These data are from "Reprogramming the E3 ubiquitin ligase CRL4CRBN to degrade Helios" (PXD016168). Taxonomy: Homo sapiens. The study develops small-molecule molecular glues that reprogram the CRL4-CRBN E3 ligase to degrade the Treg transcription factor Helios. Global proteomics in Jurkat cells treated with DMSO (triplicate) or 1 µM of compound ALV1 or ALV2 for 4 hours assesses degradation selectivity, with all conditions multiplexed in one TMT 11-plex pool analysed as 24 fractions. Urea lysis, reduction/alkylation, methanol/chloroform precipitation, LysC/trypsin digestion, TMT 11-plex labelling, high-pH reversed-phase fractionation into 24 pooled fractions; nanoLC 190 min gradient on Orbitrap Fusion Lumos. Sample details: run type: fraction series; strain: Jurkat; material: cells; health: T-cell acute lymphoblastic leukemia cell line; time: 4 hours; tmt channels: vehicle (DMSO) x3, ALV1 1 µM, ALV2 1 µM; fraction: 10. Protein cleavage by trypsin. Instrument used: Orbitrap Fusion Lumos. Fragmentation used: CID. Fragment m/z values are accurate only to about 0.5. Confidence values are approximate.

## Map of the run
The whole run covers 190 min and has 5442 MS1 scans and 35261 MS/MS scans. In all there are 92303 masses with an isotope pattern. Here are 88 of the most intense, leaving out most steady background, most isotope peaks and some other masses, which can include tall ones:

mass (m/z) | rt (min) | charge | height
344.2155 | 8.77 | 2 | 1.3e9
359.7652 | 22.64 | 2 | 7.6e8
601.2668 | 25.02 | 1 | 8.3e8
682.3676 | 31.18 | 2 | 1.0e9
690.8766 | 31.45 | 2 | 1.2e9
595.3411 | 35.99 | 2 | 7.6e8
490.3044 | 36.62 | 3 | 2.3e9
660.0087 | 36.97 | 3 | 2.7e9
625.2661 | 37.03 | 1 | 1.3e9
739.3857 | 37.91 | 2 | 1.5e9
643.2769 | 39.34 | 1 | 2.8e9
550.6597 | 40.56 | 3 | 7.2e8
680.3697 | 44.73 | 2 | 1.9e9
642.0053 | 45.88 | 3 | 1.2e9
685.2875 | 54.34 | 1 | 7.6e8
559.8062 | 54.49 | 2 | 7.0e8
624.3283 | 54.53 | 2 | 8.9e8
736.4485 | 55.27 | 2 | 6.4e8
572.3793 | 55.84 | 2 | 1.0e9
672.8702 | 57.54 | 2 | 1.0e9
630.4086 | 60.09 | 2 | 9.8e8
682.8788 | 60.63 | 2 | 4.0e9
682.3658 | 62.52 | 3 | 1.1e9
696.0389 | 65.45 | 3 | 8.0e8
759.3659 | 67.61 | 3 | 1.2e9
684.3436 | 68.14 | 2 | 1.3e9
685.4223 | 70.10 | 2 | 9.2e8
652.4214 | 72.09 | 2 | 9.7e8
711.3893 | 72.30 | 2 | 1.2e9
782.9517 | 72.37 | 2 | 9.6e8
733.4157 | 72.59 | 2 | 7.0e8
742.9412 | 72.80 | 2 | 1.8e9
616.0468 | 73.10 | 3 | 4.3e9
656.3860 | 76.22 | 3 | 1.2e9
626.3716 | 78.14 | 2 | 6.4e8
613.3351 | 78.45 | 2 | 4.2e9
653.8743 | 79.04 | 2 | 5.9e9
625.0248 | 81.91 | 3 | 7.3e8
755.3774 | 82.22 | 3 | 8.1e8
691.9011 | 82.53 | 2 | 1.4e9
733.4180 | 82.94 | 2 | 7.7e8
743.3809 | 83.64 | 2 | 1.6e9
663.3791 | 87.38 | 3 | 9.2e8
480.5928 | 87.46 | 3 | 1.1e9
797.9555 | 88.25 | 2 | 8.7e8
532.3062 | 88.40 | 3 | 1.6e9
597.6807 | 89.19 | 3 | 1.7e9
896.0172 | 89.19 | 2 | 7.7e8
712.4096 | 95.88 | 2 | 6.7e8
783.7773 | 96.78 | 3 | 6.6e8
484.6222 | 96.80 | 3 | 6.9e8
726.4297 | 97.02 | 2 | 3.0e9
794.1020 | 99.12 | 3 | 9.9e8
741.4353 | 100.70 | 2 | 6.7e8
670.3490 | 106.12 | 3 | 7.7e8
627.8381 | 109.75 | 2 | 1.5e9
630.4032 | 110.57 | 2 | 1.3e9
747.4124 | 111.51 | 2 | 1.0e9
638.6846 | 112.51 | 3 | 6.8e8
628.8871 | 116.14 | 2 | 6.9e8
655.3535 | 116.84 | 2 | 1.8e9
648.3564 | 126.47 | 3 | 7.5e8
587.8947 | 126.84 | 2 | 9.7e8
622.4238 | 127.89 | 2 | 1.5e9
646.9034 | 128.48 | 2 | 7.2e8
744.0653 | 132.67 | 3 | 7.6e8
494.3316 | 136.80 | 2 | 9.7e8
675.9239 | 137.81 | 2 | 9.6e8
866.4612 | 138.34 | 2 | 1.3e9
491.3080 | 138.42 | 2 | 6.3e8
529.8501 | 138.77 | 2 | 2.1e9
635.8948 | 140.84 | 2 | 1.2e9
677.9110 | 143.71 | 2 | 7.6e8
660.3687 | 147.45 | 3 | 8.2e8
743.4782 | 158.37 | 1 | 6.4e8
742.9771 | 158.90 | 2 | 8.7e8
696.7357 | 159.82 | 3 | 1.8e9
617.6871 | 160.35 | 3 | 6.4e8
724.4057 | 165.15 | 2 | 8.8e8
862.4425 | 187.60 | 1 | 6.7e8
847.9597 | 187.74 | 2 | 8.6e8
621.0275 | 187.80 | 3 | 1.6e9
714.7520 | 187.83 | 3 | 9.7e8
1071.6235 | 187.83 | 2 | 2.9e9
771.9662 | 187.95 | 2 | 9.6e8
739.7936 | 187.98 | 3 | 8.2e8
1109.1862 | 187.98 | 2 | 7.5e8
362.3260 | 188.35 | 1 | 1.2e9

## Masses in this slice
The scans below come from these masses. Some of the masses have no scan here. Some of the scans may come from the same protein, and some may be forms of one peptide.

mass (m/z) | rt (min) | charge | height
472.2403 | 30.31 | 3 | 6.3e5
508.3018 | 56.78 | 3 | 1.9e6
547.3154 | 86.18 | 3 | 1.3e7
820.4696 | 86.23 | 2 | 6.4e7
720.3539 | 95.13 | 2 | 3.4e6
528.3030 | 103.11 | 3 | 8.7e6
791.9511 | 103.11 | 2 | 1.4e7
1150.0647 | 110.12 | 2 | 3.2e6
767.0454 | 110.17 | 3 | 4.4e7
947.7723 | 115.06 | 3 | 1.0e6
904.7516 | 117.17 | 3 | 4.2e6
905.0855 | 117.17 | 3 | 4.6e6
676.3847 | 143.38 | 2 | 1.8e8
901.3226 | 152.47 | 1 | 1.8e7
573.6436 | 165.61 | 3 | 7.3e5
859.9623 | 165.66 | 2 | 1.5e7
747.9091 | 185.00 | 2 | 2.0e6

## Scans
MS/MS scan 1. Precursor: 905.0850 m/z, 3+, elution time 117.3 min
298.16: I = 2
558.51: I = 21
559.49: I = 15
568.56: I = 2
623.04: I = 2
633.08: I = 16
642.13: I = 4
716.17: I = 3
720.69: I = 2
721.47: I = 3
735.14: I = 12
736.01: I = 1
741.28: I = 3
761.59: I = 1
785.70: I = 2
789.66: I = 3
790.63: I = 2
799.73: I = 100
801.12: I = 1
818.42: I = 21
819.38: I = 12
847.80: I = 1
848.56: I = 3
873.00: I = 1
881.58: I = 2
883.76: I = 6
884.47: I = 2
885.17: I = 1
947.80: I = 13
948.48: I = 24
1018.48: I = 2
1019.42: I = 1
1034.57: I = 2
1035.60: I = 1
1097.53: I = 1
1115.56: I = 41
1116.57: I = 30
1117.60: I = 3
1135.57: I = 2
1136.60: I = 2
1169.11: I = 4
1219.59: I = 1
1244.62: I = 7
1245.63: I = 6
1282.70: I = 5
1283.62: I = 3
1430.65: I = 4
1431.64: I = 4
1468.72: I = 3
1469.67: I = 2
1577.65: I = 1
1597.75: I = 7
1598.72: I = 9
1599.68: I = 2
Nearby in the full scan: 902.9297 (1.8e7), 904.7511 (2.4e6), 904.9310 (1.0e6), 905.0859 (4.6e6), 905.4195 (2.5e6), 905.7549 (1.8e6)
Fragment assignments: 721.47 y6, 818.42 y7, 1018.48 y9, 1115.56 y10, 558.51 y10²⁺, 1244.62 y11, 1430.65 y12, 716.17 y12²⁺, 789.66 y13²⁺, 1135.57 b7, 568.56 b7²⁺, 1282.70 b8, 642.13 b8²⁺, 1468.72 b9, 735.14 b9²⁺, 1597.75 b10, 799.73 b10²⁺, 883.76 b12²⁺, 947.80 b13²⁺, 633.08 b8-H2O²⁺, 819.38 y7 iso1, 1019.42 y9 iso1, 1116.57 y10 iso1, 1245.63 y11 iso1, 1283.62 b8 iso1, 1431.64 y12 iso1, 1469.67 b9 iso1
Putative IDs:
1. [TMT6plex]-HYC[Carbamidomethyl]AC[Carbamidomethyl]LTFWEPAEPSQETTR selected as M+1 (prob. 98%)

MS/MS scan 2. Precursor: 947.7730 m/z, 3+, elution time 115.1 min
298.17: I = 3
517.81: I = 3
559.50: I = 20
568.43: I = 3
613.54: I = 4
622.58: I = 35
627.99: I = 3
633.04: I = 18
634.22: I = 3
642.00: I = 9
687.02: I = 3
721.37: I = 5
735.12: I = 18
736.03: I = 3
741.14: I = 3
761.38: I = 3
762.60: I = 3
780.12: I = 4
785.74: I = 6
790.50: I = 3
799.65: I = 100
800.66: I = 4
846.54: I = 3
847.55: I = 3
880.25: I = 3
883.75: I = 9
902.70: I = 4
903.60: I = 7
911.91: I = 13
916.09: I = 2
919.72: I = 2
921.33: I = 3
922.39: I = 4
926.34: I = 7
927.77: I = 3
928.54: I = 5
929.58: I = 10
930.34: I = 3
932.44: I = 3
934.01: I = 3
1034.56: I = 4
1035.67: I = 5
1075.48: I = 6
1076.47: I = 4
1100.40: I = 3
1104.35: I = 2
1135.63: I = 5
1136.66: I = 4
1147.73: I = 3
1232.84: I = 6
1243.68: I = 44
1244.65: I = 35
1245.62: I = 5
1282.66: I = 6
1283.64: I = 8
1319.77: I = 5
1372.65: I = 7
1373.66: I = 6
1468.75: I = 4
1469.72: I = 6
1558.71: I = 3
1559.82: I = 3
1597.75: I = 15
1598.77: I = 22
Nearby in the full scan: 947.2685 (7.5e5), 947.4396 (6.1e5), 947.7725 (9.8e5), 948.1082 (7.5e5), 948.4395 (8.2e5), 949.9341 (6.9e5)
Fragment assignments: 1075.48 y9, 1243.68 y11, 622.58 y11²⁺, 1372.65 y12, 687.02 y12²⁺, 1558.71 y13, 780.12 y13²⁺, 761.38 b4, 921.33 b5, 1034.56 b6, 517.81 b6²⁺, 1135.63 b7, 568.43 b7²⁺, 1282.66 b8, 642.00 b8²⁺, 1468.75 b9, 735.12 b9²⁺, 1597.75 b10, 799.65 b10²⁺, 883.75 b12²⁺, 1232.84 b18²⁺, 928.54 y8-H2O, 929.58 y8-NH3, 559.50 b7-H2O²⁺, 633.04 b8-H2O²⁺, 1076.47 y9 iso1, 1136.66 b7 iso1, 1244.65 y11 iso1, 1373.66 y12 iso1, 1559.82 y13 iso1
Putative IDs:
1. [TMT6plex]-HYC[Carbamidomethyl]AC[Carbamidomethyl]LTFWEPAEPSQQETTR selected as M+1 (prob. 99%)

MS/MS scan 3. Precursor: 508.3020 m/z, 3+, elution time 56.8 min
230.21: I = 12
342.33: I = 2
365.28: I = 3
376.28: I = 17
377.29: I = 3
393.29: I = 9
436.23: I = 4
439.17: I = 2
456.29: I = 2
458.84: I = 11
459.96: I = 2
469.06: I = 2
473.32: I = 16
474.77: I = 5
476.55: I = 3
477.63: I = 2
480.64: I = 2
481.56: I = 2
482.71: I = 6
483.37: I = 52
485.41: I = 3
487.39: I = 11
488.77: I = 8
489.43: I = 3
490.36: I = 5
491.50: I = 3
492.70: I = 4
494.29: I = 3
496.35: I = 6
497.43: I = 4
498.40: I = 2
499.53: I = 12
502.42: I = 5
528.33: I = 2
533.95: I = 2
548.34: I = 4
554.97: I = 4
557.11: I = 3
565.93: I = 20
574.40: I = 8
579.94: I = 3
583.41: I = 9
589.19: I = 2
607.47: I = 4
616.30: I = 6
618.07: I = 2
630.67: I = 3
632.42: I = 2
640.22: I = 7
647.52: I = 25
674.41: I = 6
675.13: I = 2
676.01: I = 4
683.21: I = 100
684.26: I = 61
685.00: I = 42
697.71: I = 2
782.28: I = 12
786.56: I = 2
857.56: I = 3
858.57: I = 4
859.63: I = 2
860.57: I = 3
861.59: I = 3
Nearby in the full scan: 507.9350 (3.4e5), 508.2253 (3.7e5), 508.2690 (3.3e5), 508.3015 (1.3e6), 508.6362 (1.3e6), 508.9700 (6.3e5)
Fragment assignments: none
Putative IDs: not identified

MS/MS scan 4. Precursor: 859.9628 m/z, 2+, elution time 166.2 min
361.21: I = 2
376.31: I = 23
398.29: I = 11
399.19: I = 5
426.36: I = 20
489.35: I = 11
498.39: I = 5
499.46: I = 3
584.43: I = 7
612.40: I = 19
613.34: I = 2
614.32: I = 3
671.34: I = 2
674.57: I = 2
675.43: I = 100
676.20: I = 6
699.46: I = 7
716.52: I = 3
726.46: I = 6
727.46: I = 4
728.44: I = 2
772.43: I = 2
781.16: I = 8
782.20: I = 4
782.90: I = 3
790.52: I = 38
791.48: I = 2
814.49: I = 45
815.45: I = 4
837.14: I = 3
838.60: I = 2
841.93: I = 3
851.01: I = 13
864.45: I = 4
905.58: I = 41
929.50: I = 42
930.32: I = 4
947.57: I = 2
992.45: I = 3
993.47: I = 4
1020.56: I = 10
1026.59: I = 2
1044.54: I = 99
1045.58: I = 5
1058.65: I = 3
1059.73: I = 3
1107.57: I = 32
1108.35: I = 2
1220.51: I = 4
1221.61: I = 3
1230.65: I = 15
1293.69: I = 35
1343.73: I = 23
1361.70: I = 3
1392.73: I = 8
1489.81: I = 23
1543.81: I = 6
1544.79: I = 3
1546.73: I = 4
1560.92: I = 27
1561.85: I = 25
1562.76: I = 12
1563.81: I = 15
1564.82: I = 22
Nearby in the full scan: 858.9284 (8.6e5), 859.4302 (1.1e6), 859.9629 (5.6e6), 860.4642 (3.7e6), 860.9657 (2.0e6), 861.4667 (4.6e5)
Fragment assignments: 376.31 y1, 489.35 y2, 675.43 y3, 790.52 y4, 905.58 y5, 1020.56 y6, 1107.57 y7, 1293.69 y8, 1392.73 y9, 426.36 b2, 612.40 b3, 699.46 b4, 814.49 b5, 929.50 b6, 1044.54 b7, 1230.65 b8, 1343.73 b9, 772.43 y4-H2O, 1026.59 b7-H2O, 398.29 a2, 584.43 a3, 851.01 p-H2O²⁺, 613.34 b3 iso1, 791.48 y4 iso1, 815.45 b5 iso1, 930.32 b6 iso1, 1045.58 b7 iso1
Putative IDs:
1. [TMT6plex]-PVWSDDDWLK[TMT6plex] (prob. 99%)

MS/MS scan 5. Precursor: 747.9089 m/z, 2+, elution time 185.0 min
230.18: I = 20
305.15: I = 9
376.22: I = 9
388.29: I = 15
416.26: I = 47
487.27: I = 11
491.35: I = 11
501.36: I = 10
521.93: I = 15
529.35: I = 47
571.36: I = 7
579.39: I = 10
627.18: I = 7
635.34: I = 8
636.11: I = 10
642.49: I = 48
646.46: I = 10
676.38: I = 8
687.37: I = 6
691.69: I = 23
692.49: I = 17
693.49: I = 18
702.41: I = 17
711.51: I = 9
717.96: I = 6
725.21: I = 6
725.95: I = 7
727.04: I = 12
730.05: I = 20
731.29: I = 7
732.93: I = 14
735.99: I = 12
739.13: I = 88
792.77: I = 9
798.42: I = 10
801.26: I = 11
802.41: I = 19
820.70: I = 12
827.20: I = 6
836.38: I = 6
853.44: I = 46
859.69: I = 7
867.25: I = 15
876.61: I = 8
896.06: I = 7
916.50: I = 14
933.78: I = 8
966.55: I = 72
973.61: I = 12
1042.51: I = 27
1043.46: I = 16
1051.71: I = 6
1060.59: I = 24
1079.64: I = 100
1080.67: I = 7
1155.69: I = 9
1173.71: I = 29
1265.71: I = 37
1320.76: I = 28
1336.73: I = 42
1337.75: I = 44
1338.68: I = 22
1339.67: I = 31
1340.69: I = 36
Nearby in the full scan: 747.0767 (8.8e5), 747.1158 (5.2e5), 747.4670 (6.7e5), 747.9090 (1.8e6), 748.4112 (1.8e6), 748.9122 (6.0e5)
Fragment assignments: 579.39 y5, 693.49 y6, 853.44 y7, 966.55 y8, 1079.64 y9, 416.26 b1, 529.35 b2, 642.49 b3, 802.41 b4, 916.50 b5, 973.61 b6, 1060.59 b7, 1173.71 b8, 1320.76 b9, 305.15 y2-NH3, 676.38 y6-NH3, 836.38 y7-NH3, 1042.51 b7-H2O, 1155.69 b8-H2O, 388.29 a1, 501.36 a2, 739.13 p-H2O²⁺, 1043.46 b7-H2O iso1, 1080.67 y9 iso1
Putative IDs:
1. [TMT6plex]-WLLC[Carbamidomethyl]NGSLFR (prob. 99%)

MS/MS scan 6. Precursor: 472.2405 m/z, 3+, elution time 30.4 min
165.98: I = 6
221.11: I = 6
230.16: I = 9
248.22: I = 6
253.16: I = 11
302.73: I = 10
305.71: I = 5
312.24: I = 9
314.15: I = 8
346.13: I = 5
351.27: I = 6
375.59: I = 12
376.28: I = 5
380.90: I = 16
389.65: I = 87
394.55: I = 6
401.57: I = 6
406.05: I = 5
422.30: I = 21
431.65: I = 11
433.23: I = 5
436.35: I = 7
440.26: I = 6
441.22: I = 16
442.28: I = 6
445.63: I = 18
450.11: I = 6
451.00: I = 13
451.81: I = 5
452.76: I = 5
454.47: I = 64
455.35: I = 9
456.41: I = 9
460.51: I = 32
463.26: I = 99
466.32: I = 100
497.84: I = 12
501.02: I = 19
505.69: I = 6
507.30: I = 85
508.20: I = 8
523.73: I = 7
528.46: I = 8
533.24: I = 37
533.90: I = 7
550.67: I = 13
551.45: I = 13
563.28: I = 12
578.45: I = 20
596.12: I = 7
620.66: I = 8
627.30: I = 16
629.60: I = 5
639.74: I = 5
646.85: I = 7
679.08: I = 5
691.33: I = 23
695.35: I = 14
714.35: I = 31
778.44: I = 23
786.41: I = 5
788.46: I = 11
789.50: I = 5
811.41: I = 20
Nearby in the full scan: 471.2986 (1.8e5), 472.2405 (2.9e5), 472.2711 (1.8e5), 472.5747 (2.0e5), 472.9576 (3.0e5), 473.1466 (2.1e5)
Fragment assignments: 312.24 y2, 441.22 y3, 221.11 y3²⁺, 627.30 y4, 314.15 y4²⁺, 714.35 y5, 811.41 y6, 454.47 y7²⁺, 507.30 b2, 351.27 b4²⁺, 788.46 b5, 466.32 p-H2O³⁺, 442.28 y3 iso1, 508.20 b2 iso1, 789.50 b5 iso1
Putative IDs:
1. [TMT6plex]-YNPPSWEHR (prob. 99%)

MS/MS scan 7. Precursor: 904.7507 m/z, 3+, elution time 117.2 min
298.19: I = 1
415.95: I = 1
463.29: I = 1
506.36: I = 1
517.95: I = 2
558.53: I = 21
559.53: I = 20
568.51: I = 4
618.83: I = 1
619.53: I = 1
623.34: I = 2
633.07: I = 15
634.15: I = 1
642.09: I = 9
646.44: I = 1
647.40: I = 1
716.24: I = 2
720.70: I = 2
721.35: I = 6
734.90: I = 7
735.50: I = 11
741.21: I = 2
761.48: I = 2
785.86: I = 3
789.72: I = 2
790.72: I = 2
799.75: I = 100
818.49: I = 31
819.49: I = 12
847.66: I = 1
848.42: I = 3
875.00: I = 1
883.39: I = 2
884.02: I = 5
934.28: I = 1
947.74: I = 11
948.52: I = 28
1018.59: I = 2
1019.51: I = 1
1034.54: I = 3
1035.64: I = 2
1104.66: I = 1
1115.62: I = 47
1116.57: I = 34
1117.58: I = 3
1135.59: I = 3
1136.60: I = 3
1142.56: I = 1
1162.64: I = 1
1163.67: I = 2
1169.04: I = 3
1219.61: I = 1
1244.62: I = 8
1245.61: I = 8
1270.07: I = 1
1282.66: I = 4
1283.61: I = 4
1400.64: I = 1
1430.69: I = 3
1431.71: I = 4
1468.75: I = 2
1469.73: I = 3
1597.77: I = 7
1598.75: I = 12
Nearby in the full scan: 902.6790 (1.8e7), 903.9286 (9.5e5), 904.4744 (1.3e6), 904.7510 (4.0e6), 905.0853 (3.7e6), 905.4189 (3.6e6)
Fragment assignments: 721.35 y6, 818.49 y7, 1018.59 y9, 1115.62 y10, 558.53 y10²⁺, 1244.62 y11, 1430.69 y12, 1034.54 b6, 1135.59 b7, 568.51 b7²⁺, 1282.66 b8, 642.09 b8²⁺, 1468.75 b9, 734.90 b9²⁺, 1597.77 b10, 799.75 b10²⁺, 633.07 b8-H2O²⁺, 947.74 b13²⁺ or y8, 819.49 y7 iso1, 1019.51 y9 iso1, 1035.64 b6 iso1, 1116.57 y10 iso1, 1245.61 y11 iso1, 1283.61 b8 iso1
Putative IDs:
1. [TMT6plex]-HYC[Carbamidomethyl]AC[Carbamidomethyl]LTFWEPAEPSQETTR (prob. 99%)

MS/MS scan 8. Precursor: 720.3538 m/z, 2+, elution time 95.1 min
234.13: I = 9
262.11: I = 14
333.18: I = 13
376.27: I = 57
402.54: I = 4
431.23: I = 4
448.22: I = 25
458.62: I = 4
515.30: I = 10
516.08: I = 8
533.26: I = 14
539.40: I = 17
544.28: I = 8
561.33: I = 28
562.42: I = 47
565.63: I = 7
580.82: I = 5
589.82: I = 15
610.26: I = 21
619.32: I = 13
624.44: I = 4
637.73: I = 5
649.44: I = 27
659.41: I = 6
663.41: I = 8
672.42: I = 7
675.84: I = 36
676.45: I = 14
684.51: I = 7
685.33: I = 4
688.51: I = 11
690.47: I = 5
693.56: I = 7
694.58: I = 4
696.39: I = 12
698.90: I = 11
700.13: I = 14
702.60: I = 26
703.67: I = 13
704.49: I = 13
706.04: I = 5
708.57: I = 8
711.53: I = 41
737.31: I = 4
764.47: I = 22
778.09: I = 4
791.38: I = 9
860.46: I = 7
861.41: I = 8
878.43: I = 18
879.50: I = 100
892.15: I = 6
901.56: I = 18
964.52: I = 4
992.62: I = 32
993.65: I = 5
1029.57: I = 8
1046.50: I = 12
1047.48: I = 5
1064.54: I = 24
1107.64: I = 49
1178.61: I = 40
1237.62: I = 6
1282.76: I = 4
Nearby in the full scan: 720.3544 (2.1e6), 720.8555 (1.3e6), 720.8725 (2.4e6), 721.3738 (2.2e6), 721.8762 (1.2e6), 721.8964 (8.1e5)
Fragment assignments: 376.27 y1, 562.42 y2, 649.44 y3, 764.47 y4, 879.50 y5, 992.62 y6, 1107.64 y7, 1178.61 y8, 589.82 y8²⁺, 663.41 y9²⁺, 262.11 b2, 333.18 b3, 448.22 b4, 561.33 b5, 676.45 b6, 791.38 b7, 878.43 b8, 1064.54 b9, 580.82 y8-H2O²⁺, 431.23 b4-NH3, 544.28 b5-NH3, 659.41 b6-NH3, 860.46 b8-H2O, 861.41 b8-NH3, 1046.50 b9-H2O, 234.13 a2, 711.53 p-H2O²⁺, 993.65 y6 iso1
Putative IDs:
1. NFADIDDSWK[TMT6plex] (prob. 99%)

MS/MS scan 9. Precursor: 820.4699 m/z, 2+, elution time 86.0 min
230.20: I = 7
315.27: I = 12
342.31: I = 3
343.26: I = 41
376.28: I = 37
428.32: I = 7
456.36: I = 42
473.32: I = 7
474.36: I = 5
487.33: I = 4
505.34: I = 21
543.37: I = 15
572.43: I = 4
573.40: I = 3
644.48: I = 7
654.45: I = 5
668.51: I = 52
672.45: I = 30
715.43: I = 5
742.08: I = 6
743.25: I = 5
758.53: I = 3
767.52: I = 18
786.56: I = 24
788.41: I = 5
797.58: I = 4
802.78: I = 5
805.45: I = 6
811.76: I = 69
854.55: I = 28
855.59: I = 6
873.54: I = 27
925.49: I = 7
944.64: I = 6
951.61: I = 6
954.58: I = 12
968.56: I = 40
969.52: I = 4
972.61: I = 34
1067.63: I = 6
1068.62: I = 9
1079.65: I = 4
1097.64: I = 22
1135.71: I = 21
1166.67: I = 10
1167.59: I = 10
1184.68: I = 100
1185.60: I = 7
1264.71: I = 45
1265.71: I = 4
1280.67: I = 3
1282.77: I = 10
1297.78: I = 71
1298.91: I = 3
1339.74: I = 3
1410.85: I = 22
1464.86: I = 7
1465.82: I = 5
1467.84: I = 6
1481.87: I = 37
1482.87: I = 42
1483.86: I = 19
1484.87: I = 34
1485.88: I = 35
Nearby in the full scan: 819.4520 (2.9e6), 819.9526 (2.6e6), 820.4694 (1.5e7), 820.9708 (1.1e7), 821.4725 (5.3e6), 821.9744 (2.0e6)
Fragment assignments: 376.28 y1, 505.34 y2, 668.51 y3, 767.52 y4, 854.55 y5, 968.56 y6, 1097.64 y7, 1184.68 y8, 1297.78 y9, 343.26 b1, 456.36 b2, 543.37 b3, 672.45 b4, 786.56 b5, 873.54 b6, 972.61 b7, 1135.71 b8, 1264.71 b9, 487.33 y2-H2O, 951.61 y6-NH3, 1079.65 y7-H2O, 1166.67 y8-H2O, 1167.59 y8-NH3, 1280.67 y9-NH3, 654.45 b4-H2O, 954.58 b7-H2O, 315.27 a1, 644.48 a4, 758.53 a5, 944.64 a7, 811.76 p-H2O²⁺, 969.52 y6 iso1, 1185.60 y8 iso1, 1265.71 b9 iso1, 1298.91 y9 iso1
Putative IDs:
1. [TMT6plex]-LISENSVYEK[TMT6plex] (prob. 99%)

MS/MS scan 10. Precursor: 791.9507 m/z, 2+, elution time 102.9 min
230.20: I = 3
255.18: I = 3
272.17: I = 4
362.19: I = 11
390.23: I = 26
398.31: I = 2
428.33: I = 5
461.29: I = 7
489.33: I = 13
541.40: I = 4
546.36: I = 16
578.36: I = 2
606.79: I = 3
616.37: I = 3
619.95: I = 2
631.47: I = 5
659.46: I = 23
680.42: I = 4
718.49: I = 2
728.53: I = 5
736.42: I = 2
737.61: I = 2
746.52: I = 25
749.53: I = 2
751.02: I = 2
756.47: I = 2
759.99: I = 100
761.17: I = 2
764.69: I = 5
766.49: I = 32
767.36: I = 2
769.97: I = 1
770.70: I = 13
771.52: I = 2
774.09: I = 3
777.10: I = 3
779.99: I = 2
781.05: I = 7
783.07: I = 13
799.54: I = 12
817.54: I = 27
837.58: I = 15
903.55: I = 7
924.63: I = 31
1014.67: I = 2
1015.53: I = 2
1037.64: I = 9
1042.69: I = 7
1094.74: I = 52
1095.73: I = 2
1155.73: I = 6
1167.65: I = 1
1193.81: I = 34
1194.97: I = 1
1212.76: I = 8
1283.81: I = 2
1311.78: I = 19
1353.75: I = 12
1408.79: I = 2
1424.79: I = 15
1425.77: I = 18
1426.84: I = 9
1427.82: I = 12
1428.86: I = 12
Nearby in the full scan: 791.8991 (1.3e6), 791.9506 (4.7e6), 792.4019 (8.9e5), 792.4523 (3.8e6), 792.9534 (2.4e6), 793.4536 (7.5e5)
Fragment assignments: 272.17 y2, 428.33 y4, 541.40 y5, 766.49 y7, 837.58 y8, 924.63 y9, 1037.64 y10, 1094.74 y11, 1193.81 y12, 390.23 b1, 489.33 b2, 546.36 b3, 659.46 b4, 746.52 b5, 817.54 b6, 1042.69 b8, 1155.73 b9, 1212.76 b10, 1311.78 b11, 1408.79 b12, 255.18 y2-NH3, 749.53 y7-NH3, 728.53 b5-H2O, 799.54 b6-H2O, 362.19 a1, 461.29 a2, 631.47 a4, 718.49 a5, 1283.81 a11, 783.07 p-H2O²⁺, 767.36 y7 iso1, 1095.73 y11 iso1, 1194.97 y12 iso1
Putative IDs:
1. [TMT6plex]-C[Carbamidomethyl]VGLSAPQLGVPR (prob. 99%)

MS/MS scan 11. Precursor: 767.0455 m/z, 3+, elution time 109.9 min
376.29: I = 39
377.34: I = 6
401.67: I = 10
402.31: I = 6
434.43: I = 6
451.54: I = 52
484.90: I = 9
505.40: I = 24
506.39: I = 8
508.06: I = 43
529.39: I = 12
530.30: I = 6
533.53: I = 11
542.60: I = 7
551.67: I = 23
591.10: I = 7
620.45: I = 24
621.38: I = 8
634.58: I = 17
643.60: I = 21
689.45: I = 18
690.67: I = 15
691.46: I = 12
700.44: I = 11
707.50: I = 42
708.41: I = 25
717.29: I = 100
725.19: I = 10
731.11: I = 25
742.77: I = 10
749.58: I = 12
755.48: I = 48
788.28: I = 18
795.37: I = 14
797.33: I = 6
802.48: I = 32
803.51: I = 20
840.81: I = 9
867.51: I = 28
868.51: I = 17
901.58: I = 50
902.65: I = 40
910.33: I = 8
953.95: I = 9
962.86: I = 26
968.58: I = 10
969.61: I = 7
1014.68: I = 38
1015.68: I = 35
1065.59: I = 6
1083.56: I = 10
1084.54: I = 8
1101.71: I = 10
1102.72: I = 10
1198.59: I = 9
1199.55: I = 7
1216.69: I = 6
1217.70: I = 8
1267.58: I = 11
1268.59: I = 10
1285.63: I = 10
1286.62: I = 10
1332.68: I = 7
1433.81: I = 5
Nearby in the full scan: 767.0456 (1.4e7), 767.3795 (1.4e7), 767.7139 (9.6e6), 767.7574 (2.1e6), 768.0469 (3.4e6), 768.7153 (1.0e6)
Fragment assignments: 376.29 y1, 505.40 y2, 620.45 y3, 707.50 y4, 867.51 y5, 434.43 y5²⁺, 968.58 y6, 484.90 y6²⁺, 1083.56 y7, 1198.59 y8, 1285.63 y9, 643.60 y9²⁺, 749.58 y11²⁺, 529.39 b3, 689.45 b4, 802.48 b5, 901.58 b6, 451.54 b6²⁺, 1014.68 b7, 508.06 b7²⁺, 1101.71 b8, 551.67 b8²⁺, 1216.69 b9, 717.29 b11²⁺, 840.81 b13²⁺, 1065.59 y7-H2O, 1267.58 y9-H2O, 634.58 y9-H2O²⁺, 402.31 a2, 377.34 y1 iso1, 506.39 y2 iso1, 621.38 y3 iso1, 803.51 b5 iso1, 868.51 y5 iso1, 969.61 y6 iso1, 1084.54 y7 iso1, 1199.55 y8 iso1, 1268.59 y9-H2O iso1
Putative IDs:
1. [TMT6plex]-EAVC[Carbamidomethyl]IVLSDDTC[Carbamidomethyl]SDEK[TMT6plex] (prob. 99%)

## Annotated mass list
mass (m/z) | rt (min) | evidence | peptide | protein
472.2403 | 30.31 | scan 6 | [TMT6plex]-YNPPSWEHR | SBF1
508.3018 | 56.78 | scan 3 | no label | -
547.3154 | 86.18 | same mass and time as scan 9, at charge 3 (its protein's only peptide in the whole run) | [TMT6plex]-LISENSVYEK[TMT6plex] | CHAF1A (rests on one peptide)
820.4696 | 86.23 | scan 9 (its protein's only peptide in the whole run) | [TMT6plex]-LISENSVYEK[TMT6plex] | CHAF1A (rests on one peptide)
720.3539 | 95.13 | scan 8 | NFADIDDSWK[TMT6plex] | GLA
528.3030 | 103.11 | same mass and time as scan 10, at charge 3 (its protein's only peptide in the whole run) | [TMT6plex]-C[Carbamidomethyl]VGLSAPQLGVPR | PDF (rests on one peptide)
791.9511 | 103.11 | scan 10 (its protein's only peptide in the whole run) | [TMT6plex]-C[Carbamidomethyl]VGLSAPQLGVPR | PDF (rests on one peptide)
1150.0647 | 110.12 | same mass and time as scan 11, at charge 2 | [TMT6plex]-EAVC[Carbamidomethyl]IVLSDDTC[Carbamidomethyl]SDEK[TMT6plex] | VCP
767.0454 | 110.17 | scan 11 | [TMT6plex]-EAVC[Carbamidomethyl]IVLSDDTC[Carbamidomethyl]SDEK[TMT6plex] | VCP
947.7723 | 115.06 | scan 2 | [TMT6plex]-HYC[Carbamidomethyl]AC[Carbamidomethyl]LTFWEPAEPSQQETTR selected as M+1 | SBF1
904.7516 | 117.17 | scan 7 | [TMT6plex]-HYC[Carbamidomethyl]AC[Carbamidomethyl]LTFWEPAEPSQETTR | a variant or close relative of SBF1
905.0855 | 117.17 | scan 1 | [TMT6plex]-HYC[Carbamidomethyl]AC[Carbamidomethyl]LTFWEPAEPSQETTR selected as M+1 | a variant or close relative of SBF1
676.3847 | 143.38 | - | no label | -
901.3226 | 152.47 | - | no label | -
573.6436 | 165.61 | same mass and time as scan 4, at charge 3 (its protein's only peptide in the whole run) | [TMT6plex]-PVWSDDDWLK[TMT6plex] | PPIE (rests on one peptide)
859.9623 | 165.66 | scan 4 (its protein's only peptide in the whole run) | [TMT6plex]-PVWSDDDWLK[TMT6plex] | PPIE (rests on one peptide)
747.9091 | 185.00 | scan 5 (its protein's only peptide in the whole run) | [TMT6plex]-WLLC[Carbamidomethyl]NGSLFR | TMEM161A (rests on one peptide)

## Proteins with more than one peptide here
- Scans 1, 2, 6 and 7: 3 peptides of Myotubularin-related protein 5 (SBF1, O95248) or of its close relatives.